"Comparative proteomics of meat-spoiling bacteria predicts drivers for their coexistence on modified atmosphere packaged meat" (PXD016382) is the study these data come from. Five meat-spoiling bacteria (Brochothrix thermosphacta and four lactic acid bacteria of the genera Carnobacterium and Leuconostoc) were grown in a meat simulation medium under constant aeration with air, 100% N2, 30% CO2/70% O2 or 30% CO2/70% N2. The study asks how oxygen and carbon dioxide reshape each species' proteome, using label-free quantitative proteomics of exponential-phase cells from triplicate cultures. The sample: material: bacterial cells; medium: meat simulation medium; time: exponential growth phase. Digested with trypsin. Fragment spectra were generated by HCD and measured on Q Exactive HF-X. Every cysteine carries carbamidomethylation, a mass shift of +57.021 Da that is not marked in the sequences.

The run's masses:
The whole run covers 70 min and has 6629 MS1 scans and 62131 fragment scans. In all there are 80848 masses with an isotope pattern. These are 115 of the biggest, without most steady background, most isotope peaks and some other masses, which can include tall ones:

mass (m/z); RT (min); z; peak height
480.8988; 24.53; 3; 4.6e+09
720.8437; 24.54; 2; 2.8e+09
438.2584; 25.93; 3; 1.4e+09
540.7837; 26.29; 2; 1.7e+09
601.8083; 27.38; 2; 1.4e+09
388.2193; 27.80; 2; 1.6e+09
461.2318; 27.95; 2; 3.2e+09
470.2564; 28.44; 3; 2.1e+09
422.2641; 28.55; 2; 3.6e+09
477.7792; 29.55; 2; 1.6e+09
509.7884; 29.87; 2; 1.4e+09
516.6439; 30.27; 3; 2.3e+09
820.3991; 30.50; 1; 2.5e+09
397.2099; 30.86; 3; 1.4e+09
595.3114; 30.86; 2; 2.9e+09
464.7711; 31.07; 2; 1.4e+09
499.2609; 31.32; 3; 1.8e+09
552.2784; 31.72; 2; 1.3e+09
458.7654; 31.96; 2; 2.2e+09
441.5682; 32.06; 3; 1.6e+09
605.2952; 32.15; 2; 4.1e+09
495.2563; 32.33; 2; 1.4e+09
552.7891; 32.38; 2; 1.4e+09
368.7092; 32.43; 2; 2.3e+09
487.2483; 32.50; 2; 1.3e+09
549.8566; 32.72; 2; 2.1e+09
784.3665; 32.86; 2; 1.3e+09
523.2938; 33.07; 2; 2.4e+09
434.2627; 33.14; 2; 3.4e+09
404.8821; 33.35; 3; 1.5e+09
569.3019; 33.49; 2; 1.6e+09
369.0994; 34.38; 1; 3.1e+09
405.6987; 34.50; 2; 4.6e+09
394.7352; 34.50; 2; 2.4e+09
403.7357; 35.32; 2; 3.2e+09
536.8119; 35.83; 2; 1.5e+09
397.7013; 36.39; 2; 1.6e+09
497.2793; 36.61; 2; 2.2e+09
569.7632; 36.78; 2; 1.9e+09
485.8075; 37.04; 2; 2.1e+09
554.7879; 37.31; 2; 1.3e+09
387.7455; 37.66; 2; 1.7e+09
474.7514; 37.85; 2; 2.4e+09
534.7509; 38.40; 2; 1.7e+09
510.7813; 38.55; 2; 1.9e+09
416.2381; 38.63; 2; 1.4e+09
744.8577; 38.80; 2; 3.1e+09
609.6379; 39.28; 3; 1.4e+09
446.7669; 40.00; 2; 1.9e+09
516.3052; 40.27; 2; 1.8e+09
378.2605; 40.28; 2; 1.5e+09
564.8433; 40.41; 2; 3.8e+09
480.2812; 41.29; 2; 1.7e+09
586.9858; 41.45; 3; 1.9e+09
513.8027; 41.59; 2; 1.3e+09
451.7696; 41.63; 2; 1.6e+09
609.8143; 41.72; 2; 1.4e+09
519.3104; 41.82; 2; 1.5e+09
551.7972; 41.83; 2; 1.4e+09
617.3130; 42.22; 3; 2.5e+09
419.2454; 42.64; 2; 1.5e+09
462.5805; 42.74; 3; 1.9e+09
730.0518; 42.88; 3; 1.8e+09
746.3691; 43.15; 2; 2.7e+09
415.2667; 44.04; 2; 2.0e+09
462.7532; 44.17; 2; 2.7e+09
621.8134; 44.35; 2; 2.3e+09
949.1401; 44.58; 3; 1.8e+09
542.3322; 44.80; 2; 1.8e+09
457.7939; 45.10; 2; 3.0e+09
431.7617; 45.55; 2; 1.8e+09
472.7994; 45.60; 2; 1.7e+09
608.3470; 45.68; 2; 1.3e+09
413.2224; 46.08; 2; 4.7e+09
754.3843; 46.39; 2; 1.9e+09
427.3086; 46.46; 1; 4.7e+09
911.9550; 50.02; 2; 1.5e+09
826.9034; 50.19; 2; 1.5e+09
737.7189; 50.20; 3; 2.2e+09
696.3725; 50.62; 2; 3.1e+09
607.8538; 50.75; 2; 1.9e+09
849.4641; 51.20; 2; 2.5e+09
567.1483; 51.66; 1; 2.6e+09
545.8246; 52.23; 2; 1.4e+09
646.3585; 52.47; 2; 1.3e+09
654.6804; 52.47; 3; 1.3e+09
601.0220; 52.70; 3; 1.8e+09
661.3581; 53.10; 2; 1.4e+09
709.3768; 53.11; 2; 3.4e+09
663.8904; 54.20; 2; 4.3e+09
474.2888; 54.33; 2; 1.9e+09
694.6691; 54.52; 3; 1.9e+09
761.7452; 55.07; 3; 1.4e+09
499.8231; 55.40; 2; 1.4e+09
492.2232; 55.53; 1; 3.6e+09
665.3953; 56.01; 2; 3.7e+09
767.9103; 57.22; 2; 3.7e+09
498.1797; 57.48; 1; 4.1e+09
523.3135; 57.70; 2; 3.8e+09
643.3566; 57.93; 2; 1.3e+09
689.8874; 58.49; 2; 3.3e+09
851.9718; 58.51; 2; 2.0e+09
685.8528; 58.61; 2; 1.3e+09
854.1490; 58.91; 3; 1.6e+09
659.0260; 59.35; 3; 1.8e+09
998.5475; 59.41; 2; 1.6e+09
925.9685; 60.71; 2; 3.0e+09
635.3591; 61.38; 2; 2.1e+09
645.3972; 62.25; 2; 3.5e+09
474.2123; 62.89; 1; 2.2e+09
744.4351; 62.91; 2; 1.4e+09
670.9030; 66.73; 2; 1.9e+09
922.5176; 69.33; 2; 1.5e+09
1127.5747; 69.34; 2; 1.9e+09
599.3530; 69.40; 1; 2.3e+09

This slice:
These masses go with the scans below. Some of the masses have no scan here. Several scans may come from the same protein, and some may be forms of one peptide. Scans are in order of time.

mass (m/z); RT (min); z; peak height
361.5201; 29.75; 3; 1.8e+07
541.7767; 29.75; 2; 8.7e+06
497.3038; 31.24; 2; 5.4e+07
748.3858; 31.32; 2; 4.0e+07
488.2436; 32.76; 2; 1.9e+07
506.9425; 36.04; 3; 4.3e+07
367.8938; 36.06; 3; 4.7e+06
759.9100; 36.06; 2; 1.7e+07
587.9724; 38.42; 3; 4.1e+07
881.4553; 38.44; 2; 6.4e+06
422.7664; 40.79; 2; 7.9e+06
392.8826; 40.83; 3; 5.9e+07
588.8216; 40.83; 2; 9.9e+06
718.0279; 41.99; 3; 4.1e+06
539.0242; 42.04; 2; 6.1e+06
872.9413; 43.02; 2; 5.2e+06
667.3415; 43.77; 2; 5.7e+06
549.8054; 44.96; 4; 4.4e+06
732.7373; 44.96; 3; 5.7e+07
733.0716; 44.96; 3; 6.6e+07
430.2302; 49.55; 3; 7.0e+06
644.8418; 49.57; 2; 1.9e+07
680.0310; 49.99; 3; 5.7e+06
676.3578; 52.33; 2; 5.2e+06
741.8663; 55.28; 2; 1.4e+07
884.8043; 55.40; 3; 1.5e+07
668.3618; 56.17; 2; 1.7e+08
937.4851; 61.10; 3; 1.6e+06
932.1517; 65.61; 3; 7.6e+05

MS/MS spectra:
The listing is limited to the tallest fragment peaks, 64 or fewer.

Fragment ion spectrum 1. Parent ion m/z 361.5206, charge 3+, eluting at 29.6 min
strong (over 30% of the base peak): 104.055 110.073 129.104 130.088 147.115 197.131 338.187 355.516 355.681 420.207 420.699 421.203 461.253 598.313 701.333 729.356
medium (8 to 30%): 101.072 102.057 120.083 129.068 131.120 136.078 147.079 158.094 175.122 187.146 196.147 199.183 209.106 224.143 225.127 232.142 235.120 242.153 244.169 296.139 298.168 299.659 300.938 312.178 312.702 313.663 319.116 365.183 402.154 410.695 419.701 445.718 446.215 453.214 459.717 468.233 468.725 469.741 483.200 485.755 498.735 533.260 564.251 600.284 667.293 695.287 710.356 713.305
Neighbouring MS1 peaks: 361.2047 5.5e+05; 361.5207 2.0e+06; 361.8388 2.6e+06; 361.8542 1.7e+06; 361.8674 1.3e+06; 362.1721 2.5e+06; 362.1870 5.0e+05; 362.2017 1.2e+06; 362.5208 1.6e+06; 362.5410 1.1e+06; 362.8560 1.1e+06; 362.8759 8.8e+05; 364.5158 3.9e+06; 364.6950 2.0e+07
Putative peptide: QLMDRYEK 99%
Fragment annotation: 101.072 a1, 102.057 imm(E), 104.055 imm(M), 129.104 y1-H2O, 130.088 y1-NH3, 136.078 imm(Y), 147.115 y1, 224.143 b2-H2O, 225.127 b2-NH3, 242.153 b2, 298.168 y4(2+), 313.663 b5-H2O(2+), 355.516 prec-H2O(3+), 355.681 y5(2+), 421.203 y6(2+), 459.717 b7-H2O(2+), 468.725 b7(2+), 564.251 int(DRYE), 710.356 y5

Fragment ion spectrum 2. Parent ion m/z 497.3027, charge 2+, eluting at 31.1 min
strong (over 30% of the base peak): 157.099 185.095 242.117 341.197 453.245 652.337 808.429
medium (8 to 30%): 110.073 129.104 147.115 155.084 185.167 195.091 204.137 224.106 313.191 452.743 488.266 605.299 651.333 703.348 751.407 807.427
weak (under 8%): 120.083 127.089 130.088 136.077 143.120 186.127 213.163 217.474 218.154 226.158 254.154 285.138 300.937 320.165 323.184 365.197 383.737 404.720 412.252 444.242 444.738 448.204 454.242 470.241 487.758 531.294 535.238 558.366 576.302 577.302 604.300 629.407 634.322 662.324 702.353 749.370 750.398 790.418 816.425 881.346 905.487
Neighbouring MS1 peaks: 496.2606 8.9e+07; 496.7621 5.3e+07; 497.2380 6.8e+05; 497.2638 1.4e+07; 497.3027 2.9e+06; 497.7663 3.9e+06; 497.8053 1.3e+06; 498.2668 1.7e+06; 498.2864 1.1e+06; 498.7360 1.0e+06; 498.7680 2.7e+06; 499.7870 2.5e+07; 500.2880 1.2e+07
Putative peptide: GLGHAVLQAK 90%
Fragment annotation: 110.073 imm(H), 129.104 y1-H2O, 130.088 y1-NH3, 143.120 a2, 147.115 y1, 218.154 y2, 365.197 b4, 383.737 y7(2+), 412.252 y8(2+), 558.366 y5, 629.407 y6
Another precursor seems to contribute: SPGVYFHGK (2+, m/z 496.26): 185.095 b2, 204.137 y2, 242.117 b3, 341.197 y3, 488.266 y4, 651.333 y5, 750.398 y6, 807.427 y7

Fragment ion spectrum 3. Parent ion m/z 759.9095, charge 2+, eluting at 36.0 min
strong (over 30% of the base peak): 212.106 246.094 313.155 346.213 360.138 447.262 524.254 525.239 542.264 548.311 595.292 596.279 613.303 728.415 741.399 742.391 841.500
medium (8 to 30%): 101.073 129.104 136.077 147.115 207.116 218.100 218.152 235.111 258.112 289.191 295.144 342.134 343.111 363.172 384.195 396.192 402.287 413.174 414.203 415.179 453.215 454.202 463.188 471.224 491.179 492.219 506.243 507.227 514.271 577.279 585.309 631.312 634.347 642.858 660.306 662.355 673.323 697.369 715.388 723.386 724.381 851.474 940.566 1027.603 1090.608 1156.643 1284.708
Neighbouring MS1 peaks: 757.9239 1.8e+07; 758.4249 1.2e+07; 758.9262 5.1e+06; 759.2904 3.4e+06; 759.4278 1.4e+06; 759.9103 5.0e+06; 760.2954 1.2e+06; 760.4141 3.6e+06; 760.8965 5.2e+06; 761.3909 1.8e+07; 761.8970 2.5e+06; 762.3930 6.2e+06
Putative peptide: AYQESVLPNDVRK 99%
Fragment annotation: 101.073 imm(Q), 129.104 y1-H2O, 136.077 imm(Y), 147.115 y1, 207.116 a2, 235.111 b2, 363.172 b3, 402.287 y3, 492.219 b4, 634.347 y11-NH3(2+), 642.858 y11(2+), 660.306 b6-H2O, 715.388 y12-H2O(2+), 728.415 y6, 841.500 y7, 940.566 y8, 1027.603 y9, 1156.643 y10, 1284.708 y11

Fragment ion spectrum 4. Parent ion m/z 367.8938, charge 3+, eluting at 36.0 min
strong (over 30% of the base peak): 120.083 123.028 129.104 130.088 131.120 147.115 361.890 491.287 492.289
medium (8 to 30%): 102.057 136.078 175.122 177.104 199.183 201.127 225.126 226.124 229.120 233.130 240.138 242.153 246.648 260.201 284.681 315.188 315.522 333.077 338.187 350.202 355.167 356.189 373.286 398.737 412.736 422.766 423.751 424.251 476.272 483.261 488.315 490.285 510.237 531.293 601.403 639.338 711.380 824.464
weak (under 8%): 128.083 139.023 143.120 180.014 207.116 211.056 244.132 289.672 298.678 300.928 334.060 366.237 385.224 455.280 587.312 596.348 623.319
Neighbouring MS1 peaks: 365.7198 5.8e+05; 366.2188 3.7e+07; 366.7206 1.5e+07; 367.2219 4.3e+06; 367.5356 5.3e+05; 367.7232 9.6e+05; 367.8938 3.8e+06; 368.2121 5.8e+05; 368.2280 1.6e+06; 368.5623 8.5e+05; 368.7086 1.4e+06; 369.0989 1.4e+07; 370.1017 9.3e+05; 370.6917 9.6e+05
Putative peptide: EKDKLDLLK 99%
Fragment annotation: 102.057 a1, 129.104 y1-H2O, 130.088 y1-NH3, 147.115 y1, 240.138 b2-H2O, 260.201 y2, 298.678 b5-H2O(2+), 355.167 b3-H2O, 356.189 b6-H2O(2+), 361.890 prec-H2O(3+), 373.286 y3, 412.736 b7-H2O(2+), 422.766 y7(2+), 483.261 b4-H2O, 488.315 y4, 596.348 b5-H2O, 601.403 y5, 711.380 b6-H2O, 824.464 b7-H2O

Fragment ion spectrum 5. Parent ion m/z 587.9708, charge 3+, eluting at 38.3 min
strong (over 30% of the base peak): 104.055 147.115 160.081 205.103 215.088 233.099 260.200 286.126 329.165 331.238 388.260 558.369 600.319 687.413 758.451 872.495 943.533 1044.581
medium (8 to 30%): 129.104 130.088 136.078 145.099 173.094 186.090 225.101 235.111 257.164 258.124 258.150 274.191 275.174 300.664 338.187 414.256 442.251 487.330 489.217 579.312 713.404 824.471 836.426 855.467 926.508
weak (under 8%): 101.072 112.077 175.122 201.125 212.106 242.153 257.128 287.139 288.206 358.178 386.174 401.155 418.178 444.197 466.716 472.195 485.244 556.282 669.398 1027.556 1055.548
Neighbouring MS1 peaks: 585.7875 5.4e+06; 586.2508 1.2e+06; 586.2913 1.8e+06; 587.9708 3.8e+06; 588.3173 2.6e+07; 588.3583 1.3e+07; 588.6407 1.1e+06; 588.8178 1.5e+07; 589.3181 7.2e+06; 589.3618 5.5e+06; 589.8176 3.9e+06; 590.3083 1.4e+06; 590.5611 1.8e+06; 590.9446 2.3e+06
Putative peptide: QDKAYQESVLPNDVR 90%
Fragment annotation: 101.072 a1, 136.078 imm(Y), 175.122 y1, 257.164 y2-NH3, 274.191 y2, 300.664 y5(2+), 466.716 b8-H2O(2+), 600.319 y5, 713.404 y6
Another precursor seems to contribute: MTANAEAVLQK (2+, m/z 588.32): 147.115 y1, 233.099 b2, 275.174 y2, 388.260 y3, 487.330 y4, 489.217 b5, 558.369 y5, 687.413 y6, 758.451 y7, 872.495 y8, 943.533 y9, 1044.581 y10

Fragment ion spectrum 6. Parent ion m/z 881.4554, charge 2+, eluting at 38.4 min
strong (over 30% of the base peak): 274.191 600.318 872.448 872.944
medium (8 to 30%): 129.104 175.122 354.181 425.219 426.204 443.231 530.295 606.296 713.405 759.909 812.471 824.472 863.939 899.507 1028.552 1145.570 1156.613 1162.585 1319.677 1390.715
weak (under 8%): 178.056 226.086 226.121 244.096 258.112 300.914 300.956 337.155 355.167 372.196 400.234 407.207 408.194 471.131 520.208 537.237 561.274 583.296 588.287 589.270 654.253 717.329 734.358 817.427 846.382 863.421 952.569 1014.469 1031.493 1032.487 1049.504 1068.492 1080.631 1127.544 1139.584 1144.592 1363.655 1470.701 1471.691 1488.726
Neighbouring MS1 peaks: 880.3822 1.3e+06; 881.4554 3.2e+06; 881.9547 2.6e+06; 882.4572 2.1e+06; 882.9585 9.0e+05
Same neutral mass as scan 5, in a different charge state and at about the same time. Shared peaks include that scan's y1, y2, y5 and y6.
Putative peptide: QDKAYQESVLPNDVR 99%
Fragment annotation: 175.122 y1, 226.086 b2-H2O, 244.096 b2, 258.112 int(QE), 274.191 y2, 354.181 b3-H2O, 355.167 b3-NH3, 372.196 b3, 425.219 b4-H2O, 426.204 b4-NH3, 443.231 b4, 583.296 y5-NH3, 588.287 b5-H2O, 589.270 b5-NH3, 600.318 y5, 606.296 b5, 713.405 y6, 717.329 b6-NH3, 734.358 b6, 759.909 y13(2+), 812.471 y7, 817.427 y14(2+), 846.382 b7-NH3, 872.448 prec-H2O(2+), 872.944 prec-NH3(2+), 899.507 y8, 1028.552 y9, 1031.493 b9-H2O, 1032.487 b9-NH3, 1049.504 b9, 1139.584 y10-NH3, 1145.570 b10-NH3, 1156.613 y10, 1162.585 b10, 1319.677 y11, 1390.715 y12, 1470.701 b13-H2O, 1471.691 b13-NH3, 1488.726 b13

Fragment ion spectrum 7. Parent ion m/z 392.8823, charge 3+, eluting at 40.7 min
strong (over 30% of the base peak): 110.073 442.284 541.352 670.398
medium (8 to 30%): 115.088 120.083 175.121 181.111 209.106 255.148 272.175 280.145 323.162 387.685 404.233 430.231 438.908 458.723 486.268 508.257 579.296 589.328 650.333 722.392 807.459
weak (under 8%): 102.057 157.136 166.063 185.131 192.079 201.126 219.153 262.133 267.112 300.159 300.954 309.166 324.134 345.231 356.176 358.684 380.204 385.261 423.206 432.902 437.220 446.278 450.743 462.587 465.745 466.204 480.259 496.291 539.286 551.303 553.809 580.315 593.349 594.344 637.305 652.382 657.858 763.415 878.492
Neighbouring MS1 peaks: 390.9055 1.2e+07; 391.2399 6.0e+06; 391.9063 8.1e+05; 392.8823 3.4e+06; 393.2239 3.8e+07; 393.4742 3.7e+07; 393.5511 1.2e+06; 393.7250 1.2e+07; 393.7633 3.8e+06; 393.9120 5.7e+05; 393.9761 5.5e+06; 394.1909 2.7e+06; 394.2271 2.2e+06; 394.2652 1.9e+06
Putative peptide: VFAHEFTGIR 99%
Fragment annotation: 102.057 imm(E), 110.073 imm(H), 120.083 imm(F), 175.121 y1, 219.153 a2, 345.231 y3, 356.176 int(FAH), 430.231 y7(2+), 446.278 y4, 465.745 y8(2+), 539.286 y9(2+), 593.349 y5, 722.392 y6
Another precursor seems to contribute: LAAHADLAHEVGIPR (4+, m/z 393.22): 185.131 b2, 272.175 y2, 385.261 y3, 442.284 y4, 541.352 y5, 579.296 b6, 670.398 y6, 763.415 b8, 807.459 y7, 878.492 y8

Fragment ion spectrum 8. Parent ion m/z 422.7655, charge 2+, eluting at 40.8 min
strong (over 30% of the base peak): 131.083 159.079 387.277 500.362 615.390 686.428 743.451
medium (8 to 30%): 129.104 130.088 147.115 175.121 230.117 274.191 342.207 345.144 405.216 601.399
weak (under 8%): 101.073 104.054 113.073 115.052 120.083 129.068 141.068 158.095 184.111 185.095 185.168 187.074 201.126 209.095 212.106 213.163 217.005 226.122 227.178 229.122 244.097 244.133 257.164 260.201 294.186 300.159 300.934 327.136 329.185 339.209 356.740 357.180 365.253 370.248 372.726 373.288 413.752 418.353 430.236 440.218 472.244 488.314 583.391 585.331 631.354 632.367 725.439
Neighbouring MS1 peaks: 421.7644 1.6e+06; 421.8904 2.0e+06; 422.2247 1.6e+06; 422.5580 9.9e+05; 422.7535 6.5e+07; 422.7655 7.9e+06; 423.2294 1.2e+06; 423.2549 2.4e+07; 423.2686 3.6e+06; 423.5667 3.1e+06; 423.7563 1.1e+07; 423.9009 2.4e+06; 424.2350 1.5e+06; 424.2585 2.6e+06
Against scan 4, this peptide measures about 257.14 Da lighter. Recurring here: scan 4's y1, y2, y3, y4 and y5.
Putative peptide: DKLDLLK 90%
Fragment annotation: 129.104 y1-H2O, 130.088 y1-NH3, 147.115 y1, 226.122 b2-H2O, 244.133 b2, 260.201 y2, 339.209 b3-H2O, 356.740 y6-NH3(2+), 365.253 y6(2+), 373.288 y3, 472.244 b4, 488.314 y4, 583.391 y5-H2O, 585.331 b5, 601.399 y5
Another precursor seems to contribute: TGADLLVR (2+, m/z 422.75): 159.079 b2, 175.121 y1, 230.117 b3, 274.191 y2, 345.144 b4, 387.277 y3, 500.362 y4, 615.390 y5, 686.428 y6, 743.451 y7

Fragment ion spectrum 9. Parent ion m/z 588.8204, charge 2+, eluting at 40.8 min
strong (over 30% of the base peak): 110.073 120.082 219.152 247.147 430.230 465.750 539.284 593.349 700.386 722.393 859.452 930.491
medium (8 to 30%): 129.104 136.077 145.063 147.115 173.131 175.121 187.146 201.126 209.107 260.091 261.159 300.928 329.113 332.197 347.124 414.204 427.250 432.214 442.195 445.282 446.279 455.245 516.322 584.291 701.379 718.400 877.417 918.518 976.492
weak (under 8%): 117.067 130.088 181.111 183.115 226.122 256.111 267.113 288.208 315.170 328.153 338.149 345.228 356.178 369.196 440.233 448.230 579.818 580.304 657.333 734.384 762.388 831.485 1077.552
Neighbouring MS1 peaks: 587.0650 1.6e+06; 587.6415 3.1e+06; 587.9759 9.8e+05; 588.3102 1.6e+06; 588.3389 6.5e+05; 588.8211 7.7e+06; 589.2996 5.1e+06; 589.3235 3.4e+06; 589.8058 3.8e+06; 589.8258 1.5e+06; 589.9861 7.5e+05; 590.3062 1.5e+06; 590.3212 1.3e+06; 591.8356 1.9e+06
Same neutral mass as scan 7, at another charge and at about the same time. Recurring here: that scan's y1, y3, y4, y5, y6, y7(2+), y8(2+) and y9(2+).
Putative peptide: VFAHEFTGIR 99%
Fragment annotation: 110.073 imm(H), 120.082 imm(F), 175.121 y1, 181.111 int(AH-CO), 209.107 int(AH), 219.152 a2, 247.147 b2, 267.113 int(HE), 288.208 y2, 338.149 int(AHE), 345.228 y3, 356.178 int(FAH), 427.250 a4, 430.230 y7(2+), 446.279 y4, 455.245 b4, 465.750 y8(2+), 539.284 y9(2+), 579.818 prec-H2O(2+), 580.304 prec-NH3(2+), 584.291 b5, 593.349 y5, 722.393 y6, 859.452 y7, 930.491 y8, 1077.552 y9

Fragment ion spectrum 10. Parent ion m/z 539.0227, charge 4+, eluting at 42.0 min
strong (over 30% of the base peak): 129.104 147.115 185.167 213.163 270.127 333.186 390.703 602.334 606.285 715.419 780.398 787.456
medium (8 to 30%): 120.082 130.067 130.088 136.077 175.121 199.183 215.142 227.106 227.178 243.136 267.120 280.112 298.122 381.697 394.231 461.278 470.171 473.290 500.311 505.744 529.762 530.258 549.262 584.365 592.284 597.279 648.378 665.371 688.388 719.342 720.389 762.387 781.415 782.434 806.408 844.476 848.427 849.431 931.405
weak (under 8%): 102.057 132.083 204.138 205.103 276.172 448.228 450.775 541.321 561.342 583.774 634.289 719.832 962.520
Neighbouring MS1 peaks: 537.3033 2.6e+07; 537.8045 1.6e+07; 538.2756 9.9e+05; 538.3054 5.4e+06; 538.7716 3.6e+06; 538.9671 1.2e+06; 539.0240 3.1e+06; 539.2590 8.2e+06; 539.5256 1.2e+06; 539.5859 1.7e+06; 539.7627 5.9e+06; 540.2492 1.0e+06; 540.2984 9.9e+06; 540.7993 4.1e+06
Putative peptide: RPIEDHFDSNPELEANLR as its M+1 isotope 90%
Fragment annotation: 102.057 imm(E), 120.082 imm(F), 175.121 y1, 448.228 b7(2+), 473.290 y4, 505.744 b8(2+), 549.262 b9(2+), 597.279 b10-H2O(2+), 602.334 y5, 606.285 b10(2+), 715.419 y6

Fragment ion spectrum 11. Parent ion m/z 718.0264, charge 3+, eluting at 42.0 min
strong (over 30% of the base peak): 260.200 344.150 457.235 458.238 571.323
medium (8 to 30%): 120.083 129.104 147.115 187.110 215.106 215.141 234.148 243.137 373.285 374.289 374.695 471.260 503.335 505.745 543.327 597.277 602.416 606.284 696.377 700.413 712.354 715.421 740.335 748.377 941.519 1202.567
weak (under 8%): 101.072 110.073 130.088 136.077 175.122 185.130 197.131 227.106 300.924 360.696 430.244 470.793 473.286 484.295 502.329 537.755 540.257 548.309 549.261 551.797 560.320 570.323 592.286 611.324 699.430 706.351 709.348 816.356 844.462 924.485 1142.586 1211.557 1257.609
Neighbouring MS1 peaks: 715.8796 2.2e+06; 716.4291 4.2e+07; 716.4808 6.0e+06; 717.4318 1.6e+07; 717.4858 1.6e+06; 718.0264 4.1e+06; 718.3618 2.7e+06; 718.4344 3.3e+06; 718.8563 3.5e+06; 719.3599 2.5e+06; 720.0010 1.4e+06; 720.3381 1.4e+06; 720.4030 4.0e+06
Putative peptide: RPIEDHFDSNPELEANLR 99%
Fragment annotation: 110.073 imm(H), 120.083 imm(F), 175.122 y1, 374.695 b6(2+), 471.260 y8(2+), 473.286 y4, 505.745 b8(2+), 540.257 b9-H2O(2+), 549.261 b9(2+), 597.277 b10-H2O(2+), 606.284 b10(2+), 611.324 b5, 712.354 prec-NH3(3+), 715.421 y6, 748.377 b6, 844.462 y7, 924.485 y8-NH3, 941.519 y8, 1142.586 y10, 1211.557 b10, 1257.609 y11

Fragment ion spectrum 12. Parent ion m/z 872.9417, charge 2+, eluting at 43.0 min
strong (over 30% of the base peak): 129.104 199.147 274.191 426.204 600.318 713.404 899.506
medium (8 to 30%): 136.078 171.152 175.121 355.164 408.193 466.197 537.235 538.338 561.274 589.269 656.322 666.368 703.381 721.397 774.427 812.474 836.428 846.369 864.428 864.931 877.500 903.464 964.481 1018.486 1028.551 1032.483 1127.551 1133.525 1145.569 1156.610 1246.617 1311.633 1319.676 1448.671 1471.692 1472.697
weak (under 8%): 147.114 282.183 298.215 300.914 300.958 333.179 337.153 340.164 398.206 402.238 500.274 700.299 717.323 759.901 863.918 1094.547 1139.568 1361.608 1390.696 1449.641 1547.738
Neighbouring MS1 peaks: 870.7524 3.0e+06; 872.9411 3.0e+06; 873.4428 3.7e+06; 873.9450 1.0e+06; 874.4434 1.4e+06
Compared with scan 5, the neutral mass is about 17.02 Da lighter. Recurring here: that scan's y1, y2, y5 and y6.
Putative peptide: [Gln->pyro-Glu]-QDKAYQESVLPNDVR 99%
Fragment annotation: 136.078 imm(Y), 175.121 y1, 274.191 y2, 337.153 b3-H2O, 355.164 b3, 398.206 a4, 408.193 b4-H2O, 426.204 b4, 561.274 a5, 589.269 b5, 600.318 y5, 700.299 b6-NH3, 713.404 y6, 717.323 b6, 812.474 y7, 846.369 b7, 864.428 prec-NH3(2+), 864.931 prec-NH3(2+) isotope, 899.506 y8, 1028.551 y9, 1032.483 b9, 1127.551 b10-H2O, 1145.569 b10, 1156.610 y10, 1319.676 y11, 1471.692 b13, 1472.697 b13 isotope

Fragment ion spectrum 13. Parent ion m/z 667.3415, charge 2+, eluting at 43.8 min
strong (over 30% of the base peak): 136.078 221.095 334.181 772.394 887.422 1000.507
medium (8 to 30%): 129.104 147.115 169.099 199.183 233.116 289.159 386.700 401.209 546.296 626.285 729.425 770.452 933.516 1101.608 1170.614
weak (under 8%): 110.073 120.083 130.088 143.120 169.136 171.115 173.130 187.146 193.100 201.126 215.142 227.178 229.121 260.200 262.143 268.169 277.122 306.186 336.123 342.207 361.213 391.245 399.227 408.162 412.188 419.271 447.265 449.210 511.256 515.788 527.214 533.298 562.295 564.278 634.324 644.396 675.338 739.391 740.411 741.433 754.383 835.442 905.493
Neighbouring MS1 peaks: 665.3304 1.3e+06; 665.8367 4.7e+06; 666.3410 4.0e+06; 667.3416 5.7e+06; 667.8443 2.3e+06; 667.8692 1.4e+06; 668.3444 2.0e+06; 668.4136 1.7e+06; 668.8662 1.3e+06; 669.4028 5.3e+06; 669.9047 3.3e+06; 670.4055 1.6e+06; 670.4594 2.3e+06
Putative peptide: YGIIDPEGQVDK 90%
Fragment annotation: 129.104 y1-H2O, 130.088 y1-NH3, 136.078 imm(Y), 143.120 int(GI-CO), 147.115 y1, 171.115 int(GI), 193.100 a2, 199.183 int(II-CO), 201.126 int(ID-CO), 221.095 b2, 227.178 int(II), 229.121 int(ID), 262.143 y2, 306.186 a3, 334.181 b3, 342.207 int(IID), 361.213 y3, 386.700 y7(2+), 399.227 int(GIID), 412.188 int(PEGQ), 419.271 a4, 447.265 b4, 511.256 int(PEGQV), 546.296 y5, 562.295 b5, 626.285 int(PEGQVD), 675.338 y6, 754.383 y7-H2O, 772.394 y7, 887.422 y8, 1000.507 y9, 1170.614 y11

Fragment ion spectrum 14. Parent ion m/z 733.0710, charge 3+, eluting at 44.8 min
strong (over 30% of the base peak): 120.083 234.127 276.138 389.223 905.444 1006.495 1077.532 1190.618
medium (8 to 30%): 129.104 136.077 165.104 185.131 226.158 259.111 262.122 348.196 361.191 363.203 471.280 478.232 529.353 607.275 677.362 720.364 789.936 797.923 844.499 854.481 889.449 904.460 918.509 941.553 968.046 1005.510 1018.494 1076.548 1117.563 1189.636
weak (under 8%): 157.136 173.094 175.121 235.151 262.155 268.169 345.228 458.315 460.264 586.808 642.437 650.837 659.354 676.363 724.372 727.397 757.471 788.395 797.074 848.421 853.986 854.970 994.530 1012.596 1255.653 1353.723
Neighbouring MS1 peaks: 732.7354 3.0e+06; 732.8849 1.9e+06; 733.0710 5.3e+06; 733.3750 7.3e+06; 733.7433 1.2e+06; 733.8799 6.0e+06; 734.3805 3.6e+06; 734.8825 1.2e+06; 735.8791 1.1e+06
Putative peptide: NFVEKPKPEDAPSDLAIIGR as its M+1 isotope 99%
Fragment annotation: 120.083 imm(F), 175.121 y1, 234.127 a2, 262.122 b2, 345.228 y3, 361.191 b3, 458.315 y4, 471.280 y9(2+), 529.353 y5, 642.437 y6, 677.362 y13(2+), 720.364 b13(2+), 757.471 y7, 789.936 y15(2+), 844.499 y8, 853.986 y16(2+), 854.481 y16(2+) isotope, 918.509 y17(2+), 941.553 y9, 968.046 y18(2+), 1012.596 y10, 1255.653 b11, 1353.723 y13

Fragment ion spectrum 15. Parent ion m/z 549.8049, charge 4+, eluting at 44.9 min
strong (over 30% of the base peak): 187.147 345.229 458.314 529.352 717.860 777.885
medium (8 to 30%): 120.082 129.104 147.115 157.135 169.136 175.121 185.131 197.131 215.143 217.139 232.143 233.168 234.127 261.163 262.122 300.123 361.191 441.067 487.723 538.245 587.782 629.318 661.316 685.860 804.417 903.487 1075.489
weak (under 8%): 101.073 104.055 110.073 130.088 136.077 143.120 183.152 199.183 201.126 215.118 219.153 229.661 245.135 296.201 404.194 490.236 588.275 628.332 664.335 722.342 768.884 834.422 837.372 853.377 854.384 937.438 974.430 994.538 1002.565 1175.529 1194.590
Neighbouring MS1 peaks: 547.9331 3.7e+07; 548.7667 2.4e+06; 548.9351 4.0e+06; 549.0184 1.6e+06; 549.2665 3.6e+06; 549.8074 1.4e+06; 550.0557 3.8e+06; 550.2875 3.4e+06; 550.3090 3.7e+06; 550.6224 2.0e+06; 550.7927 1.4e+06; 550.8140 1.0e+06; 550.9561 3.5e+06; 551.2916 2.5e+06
Putative peptide: NFVEKPKPEDAPSDLAIIGR 99%
Fragment annotation: 120.082 imm(F), 157.135 int(LA-CO), 175.121 y1, 185.131 int(LA), 215.118 y2-NH3, 229.661 y4(2+), 232.143 y2, 234.127 a2, 262.122 b2, 300.123 int(PSD), 345.229 y3, 361.191 b3, 458.314 y4, 490.236 b4, 529.352 y5, 628.332 b11(2+), 768.884 b14-H2O(2+), 777.885 b14(2+), 834.422 b15(2+)

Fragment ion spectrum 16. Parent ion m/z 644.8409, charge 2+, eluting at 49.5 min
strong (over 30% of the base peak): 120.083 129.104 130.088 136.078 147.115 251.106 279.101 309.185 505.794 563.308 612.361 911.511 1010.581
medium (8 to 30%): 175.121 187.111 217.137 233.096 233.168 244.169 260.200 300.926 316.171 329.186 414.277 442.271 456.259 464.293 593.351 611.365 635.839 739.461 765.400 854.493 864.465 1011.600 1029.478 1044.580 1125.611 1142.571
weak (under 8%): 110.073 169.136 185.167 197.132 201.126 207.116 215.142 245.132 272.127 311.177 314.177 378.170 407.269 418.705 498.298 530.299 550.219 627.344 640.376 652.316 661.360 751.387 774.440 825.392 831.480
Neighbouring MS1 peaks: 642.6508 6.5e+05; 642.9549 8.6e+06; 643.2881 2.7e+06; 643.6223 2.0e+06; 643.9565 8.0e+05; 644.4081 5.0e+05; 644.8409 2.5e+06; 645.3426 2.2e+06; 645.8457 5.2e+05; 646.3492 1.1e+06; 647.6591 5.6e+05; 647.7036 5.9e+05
Putative peptide: YDVGDKFGFLK 99%
Fragment annotation: 120.083 imm(F), 129.104 y1-H2O, 130.088 y1-NH3, 136.078 imm(Y), 147.115 y1, 251.106 a2, 260.200 y2, 272.127 int(DVG), 279.101 b2, 378.170 b3, 407.269 y3, 456.259 y8(2+), 464.293 y4, 505.794 y9(2+), 550.219 b5, 563.308 y10(2+), 611.365 y5, 635.839 prec-H2O(2+), 739.461 y6, 825.392 b7, 854.493 y7, 911.511 y8, 1010.581 y9, 1029.478 b9, 1125.611 y10, 1142.571 b10

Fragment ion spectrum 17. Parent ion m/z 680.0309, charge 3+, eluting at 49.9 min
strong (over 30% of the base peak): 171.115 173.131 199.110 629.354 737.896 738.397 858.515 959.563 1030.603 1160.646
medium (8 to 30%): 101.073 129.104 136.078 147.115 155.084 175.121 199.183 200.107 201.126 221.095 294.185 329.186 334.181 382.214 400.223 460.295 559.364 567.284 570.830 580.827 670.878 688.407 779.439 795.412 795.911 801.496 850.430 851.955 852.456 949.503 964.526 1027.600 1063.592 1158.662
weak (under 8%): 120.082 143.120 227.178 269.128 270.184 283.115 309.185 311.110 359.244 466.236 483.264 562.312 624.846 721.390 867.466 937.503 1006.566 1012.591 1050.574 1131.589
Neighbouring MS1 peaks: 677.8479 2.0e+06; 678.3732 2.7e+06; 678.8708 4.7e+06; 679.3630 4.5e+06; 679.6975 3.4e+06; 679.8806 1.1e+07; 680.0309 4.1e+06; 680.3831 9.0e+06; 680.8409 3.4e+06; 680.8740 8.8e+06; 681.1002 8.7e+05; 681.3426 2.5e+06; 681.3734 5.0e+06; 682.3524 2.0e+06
Putative peptide: YGIIDPEGQVDKGLYNVR as its M+2 isotope 99%
Fragment annotation: 101.073 imm(Q), 136.078 imm(Y), 175.121 y1, 221.095 b2, 334.181 b3, 624.846 y11(2+), 737.896 y13(2+), 738.397 y13(2+) isotope, 795.412 y14(2+), 795.911 y14(2+) isotope, 851.955 y15(2+), 852.456 y15(2+) isotope, 964.526 y8, 1063.592 y9

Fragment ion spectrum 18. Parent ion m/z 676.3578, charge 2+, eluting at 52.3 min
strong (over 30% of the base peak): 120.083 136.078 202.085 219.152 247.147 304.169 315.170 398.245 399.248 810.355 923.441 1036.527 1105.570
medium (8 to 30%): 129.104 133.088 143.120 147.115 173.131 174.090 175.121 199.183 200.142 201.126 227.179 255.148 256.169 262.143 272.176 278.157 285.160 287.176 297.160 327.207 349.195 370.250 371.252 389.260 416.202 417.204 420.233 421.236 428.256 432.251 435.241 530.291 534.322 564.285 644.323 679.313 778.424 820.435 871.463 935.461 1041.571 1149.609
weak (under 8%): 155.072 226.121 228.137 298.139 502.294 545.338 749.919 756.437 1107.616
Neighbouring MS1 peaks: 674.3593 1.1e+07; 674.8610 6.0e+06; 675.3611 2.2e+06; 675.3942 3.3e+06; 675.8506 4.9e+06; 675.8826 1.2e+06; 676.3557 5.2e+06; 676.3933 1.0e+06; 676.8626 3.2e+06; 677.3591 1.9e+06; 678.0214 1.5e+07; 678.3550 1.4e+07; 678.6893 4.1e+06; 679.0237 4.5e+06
Putative peptide: FVGLDGAM[Oxidation]IGIDK 95%
Fragment annotation: 120.083 imm(F), 129.104 y1-H2O, 147.115 y1, 219.152 a2, 247.147 b2, 262.143 y2, 304.169 b3, 399.248 b4-H2O, 432.251 y4, 545.338 y5, 756.437 y8-CH4SO, 820.435 y8, 871.463 y9-CH4SO, 935.461 y9, 1041.571 y11-CH4SO, 1105.570 y11
Another precursor seems to contribute: NSLLIMDEYPR (2+, m/z 675.84): 175.121 y1, 202.085 b2, 272.176 y2, 315.170 b3, 428.256 b4, 435.241 y3, 564.285 y4, 679.313 y5, 810.355 y6, 923.441 y7, 1036.527 y8, 1149.609 y9

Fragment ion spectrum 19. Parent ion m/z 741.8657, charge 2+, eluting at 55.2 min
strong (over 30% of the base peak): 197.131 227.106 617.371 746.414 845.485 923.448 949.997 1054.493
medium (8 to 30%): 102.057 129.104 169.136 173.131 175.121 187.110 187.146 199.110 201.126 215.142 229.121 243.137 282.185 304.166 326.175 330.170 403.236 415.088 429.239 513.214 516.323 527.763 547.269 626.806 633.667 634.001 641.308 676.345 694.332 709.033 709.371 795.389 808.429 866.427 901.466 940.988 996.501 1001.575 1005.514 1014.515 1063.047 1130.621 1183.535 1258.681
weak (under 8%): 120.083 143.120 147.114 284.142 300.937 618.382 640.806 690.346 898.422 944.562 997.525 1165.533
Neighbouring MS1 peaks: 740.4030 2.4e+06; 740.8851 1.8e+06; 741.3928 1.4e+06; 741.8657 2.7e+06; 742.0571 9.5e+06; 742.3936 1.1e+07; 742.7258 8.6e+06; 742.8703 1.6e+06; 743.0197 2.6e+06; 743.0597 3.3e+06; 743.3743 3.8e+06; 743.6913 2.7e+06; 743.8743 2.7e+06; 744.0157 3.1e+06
Putative peptide: VSIEMGATFGWER 99%
Fragment annotation: 102.057 imm(E), 120.083 imm(F), 175.121 y1, 187.110 b2, 282.185 b3-H2O, 304.166 y2, 330.170 int(SIE), 429.239 b4, 547.269 y4, 795.389 y6, 866.427 y7, 923.448 y8, 1054.493 y9, 1165.533 y10-H2O, 1183.535 y10

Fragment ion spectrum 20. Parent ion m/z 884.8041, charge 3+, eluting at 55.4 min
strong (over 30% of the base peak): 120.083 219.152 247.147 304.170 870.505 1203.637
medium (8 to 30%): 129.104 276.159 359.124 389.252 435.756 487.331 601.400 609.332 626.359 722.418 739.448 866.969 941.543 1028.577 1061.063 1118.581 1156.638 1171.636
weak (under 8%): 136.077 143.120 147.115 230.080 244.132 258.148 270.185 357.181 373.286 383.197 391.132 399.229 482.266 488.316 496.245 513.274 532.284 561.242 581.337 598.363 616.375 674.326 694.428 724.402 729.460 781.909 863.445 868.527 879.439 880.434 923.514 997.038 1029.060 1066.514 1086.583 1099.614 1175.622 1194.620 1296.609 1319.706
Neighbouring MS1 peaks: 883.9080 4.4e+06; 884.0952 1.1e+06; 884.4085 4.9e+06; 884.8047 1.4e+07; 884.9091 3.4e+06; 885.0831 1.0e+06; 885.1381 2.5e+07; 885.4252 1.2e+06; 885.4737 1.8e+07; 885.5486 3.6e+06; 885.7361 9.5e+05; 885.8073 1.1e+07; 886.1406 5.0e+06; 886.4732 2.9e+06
Relative to scan 18, this peptide measures about 1300.69 Da heavier. Shared peaks include scan 18's b2, b3 and y1.
Putative peptide: FVGLDGAM[Oxidation]IGIDKYGASAPGDIVIEK 99%
Fragment annotation: 120.083 imm(F), 129.104 y1-H2O, 136.077 imm(Y), 147.115 y1, 219.152 a2, 244.132 int(DK), 247.147 b2, 258.148 y2-H2O, 270.185 int(VGL), 276.159 y2, 304.170 b3, 357.181 int(LDGA), 383.197 int(PGDI), 391.132 int(DGAM[Oxidation]), 399.229 int(IGID), 435.756 y8(2+), 482.266 int(PGDIV), 488.316 y4, 532.284 b5, 601.400 y5, 724.402 y14(2+), 866.969 y17(2+), 870.505 y8, 923.514 y18(2+), 941.543 y9, 997.038 y19(2+), 1028.577 y10, 1029.060 y21-CH4SO(2+), 1061.063 y21(2+), 1086.583 y22-CH4SO(2+), 1099.614 y11, 1118.581 y22(2+), 1156.638 y12, 1171.636 y24-CH4SO(2+), 1194.620 y24-H2O(2+), 1203.637 y24(2+), 1319.706 y13

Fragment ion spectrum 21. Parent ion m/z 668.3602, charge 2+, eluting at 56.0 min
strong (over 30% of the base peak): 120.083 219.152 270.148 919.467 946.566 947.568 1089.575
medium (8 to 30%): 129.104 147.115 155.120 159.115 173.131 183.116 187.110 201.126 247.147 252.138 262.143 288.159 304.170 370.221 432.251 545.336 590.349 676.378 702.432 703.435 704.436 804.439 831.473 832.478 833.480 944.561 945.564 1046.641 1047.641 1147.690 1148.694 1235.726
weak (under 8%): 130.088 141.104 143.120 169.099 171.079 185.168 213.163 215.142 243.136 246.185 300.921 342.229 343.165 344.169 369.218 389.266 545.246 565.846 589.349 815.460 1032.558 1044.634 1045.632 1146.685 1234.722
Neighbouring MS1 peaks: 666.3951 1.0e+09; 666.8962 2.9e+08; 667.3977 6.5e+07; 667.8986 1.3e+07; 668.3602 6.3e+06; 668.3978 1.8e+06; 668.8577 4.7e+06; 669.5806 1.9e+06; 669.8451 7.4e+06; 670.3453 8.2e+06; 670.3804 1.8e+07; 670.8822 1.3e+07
Against scan 18, this peptide measures about 16.00 Da lighter. Shared peaks include that scan's b2, b3, y1, y2, y4 and y5. Moved by the same mass: scan 18's y8 to 804.439, y9 to 919.467, y11 to 1089.575.
Putative peptide: FVGLDGAMIGIDK 99%
Fragment annotation: 120.083 imm(F), 129.104 y1-H2O, 130.088 y1-NH3, 147.115 y1, 219.152 a2, 247.147 b2, 262.143 y2, 304.170 b3, 343.165 int(GLDG), 432.251 y4, 545.336 y5, 676.378 y6, 804.439 y8, 919.467 y9, 1032.558 y10, 1089.575 y11

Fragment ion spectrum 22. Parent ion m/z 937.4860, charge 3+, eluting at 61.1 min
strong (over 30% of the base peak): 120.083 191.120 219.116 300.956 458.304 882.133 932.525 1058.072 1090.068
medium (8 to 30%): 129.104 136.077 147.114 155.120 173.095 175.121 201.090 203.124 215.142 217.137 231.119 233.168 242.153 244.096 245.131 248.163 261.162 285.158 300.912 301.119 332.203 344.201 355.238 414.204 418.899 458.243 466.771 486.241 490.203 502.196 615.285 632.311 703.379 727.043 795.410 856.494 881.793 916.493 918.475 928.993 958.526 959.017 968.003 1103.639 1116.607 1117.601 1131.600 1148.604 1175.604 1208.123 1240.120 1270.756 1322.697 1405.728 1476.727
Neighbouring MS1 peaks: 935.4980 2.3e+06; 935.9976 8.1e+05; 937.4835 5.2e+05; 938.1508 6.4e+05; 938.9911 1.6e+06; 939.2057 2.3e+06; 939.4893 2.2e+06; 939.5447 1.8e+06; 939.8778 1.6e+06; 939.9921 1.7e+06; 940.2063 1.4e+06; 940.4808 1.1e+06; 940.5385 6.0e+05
Putative peptide: AFIGNEPFVVM[Oxidation]LGDDIM[Oxidation]EDKVPLTK 90%
Fragment annotation: 120.083 imm(F), 129.104 y1-H2O, 147.114 y1, 191.120 a2, 219.116 b2, 248.163 y2, 285.158 int(IGN), 301.119 int(GNE), 332.203 b3, 344.201 int(PFV), 414.204 int(IGNE), 458.304 y4, 486.241 b5-NH3, 615.285 b6-NH3, 632.311 b6, 795.410 y14(2+), 918.475 y16(2+), 968.003 y17(2+), 1058.072 y19-CH4SO(2+), 1090.068 y19(2+), 1208.123 y22-CH4SO(2+), 1240.120 y22(2+), 1405.728 prec(2+), 1476.727 y13

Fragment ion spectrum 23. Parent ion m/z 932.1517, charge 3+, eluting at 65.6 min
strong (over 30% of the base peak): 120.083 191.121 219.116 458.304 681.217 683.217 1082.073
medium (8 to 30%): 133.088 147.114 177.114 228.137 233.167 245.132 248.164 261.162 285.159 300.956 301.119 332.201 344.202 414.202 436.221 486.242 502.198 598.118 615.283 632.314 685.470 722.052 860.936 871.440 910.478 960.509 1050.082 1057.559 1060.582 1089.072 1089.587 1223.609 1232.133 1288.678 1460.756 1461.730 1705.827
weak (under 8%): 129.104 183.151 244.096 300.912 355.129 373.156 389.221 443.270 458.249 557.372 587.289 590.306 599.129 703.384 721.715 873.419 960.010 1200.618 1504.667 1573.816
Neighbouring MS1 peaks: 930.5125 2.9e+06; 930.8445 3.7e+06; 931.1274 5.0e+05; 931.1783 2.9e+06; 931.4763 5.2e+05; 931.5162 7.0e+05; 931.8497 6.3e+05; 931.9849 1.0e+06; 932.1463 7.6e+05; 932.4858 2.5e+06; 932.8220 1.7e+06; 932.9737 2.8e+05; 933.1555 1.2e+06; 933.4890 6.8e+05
Against scan 22, the neutral mass is about 16.00 Da lighter. Recurring here: scan 22's b2, b3, b6, y1, y2 and y4. Shifted by that mass, divided by the ion's charge: that scan's y13 to 1460.756, y16(2+) to 910.478, y17(2+) to 960.010, y19(2+) to 1082.073, y22(2+) to 1232.133.
Putative peptide: AFIGNEPFVVM[Oxidation]LGDDIMEDKVPLTK 99%
Fragment annotation: 120.083 imm(F), 129.104 y1-H2O, 147.114 y1, 191.121 a2, 219.116 b2, 233.167 int(FI-CO), 244.096 int(NE), 245.132 int(PF), 248.164 y2, 261.162 int(FI), 285.159 int(IGN), 301.119 int(GNE), 332.201 b3, 344.202 int(PFV), 389.221 b4, 414.202 int(IGNE), 443.270 int(PFVV), 458.304 y4, 486.242 b5-NH3, 557.372 y5, 590.306 int(PFVVM[Oxidation]), 615.283 b6-NH3, 632.314 b6, 685.470 y6, 860.936 y15(2+), 910.478 y16(2+), 960.010 y17(2+), 960.509 y17(2+) isotope, 1057.559 b10-NH3, 1060.582 y9, 1082.073 y19(2+), 1223.609 y22-NH3(2+), 1232.133 y22(2+), 1288.678 y11, 1460.756 y13, 1573.816 y14

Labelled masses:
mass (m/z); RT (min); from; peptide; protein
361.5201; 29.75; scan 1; QLMDRYEK; galU
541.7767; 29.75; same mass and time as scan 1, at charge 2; QLMDRYEK; galU
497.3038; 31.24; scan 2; GLGHAVLQAK; galU
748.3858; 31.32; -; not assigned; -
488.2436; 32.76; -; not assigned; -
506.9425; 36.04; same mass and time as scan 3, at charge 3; AYQESVLPNDVRK; tkt
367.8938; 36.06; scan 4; EKDKLDLLK; galU
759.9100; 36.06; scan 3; AYQESVLPNDVRK; tkt
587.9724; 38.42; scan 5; QDKAYQESVLPNDVR; tkt
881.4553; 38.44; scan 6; QDKAYQESVLPNDVR; tkt
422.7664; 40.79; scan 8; DKLDLLK; galU
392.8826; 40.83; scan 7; VFAHEFTGIR; galU
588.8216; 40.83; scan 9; VFAHEFTGIR; galU
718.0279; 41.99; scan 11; RPIEDHFDSNPELEANLR; galU
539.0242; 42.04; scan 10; RPIEDHFDSNPELEANLR as its M+1 isotope; galU
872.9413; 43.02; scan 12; [Gln->pyro-Glu]-QDKAYQESVLPNDVR; tkt
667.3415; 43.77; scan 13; YGIIDPEGQVDK; galU
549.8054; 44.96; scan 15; NFVEKPKPEDAPSDLAIIGR; galU
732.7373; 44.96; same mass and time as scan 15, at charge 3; NFVEKPKPEDAPSDLAIIGR; galU
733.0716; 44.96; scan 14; NFVEKPKPEDAPSDLAIIGR as its M+1 isotope; galU
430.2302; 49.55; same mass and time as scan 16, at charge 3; YDVGDKFGFLK; galU
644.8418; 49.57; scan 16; YDVGDKFGFLK; galU
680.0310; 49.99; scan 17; YGIIDPEGQVDKGLYNVR as its M+2 isotope; galU
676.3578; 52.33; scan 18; FVGLDGAM[Oxidation]IGIDK; tkt
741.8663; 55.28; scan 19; VSIEMGATFGWER; tkt
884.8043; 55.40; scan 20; FVGLDGAM[Oxidation]IGIDKYGASAPGDIVIEK; tkt
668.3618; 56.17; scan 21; FVGLDGAMIGIDK; tkt
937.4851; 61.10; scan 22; AFIGNEPFVVM[Oxidation]LGDDIM[Oxidation]EDKVPLTK; galU
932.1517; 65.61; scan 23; AFIGNEPFVVM[Oxidation]LGDDIMEDKVPLTK; galU

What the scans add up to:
- Scans 1, 2, 4, 7, 8, 9, 10, 11, 13, 14, 15, 16, 17, 22 and 23: 11 peptides of UTP--glucose-1-phosphate uridylyltransferase (galU, A0AAW9JYN3). These scans cover residues 62-88, 108-150, 169-206 and 243-263 of its 307 residues.
- Scans 3, 5, 6, 12, 18, 19, 20 and 21: 5 peptides of Transketolase (tkt, A0AAW9JZU0). These scans cover residues 593-608 and 610-648 of its 663 residues.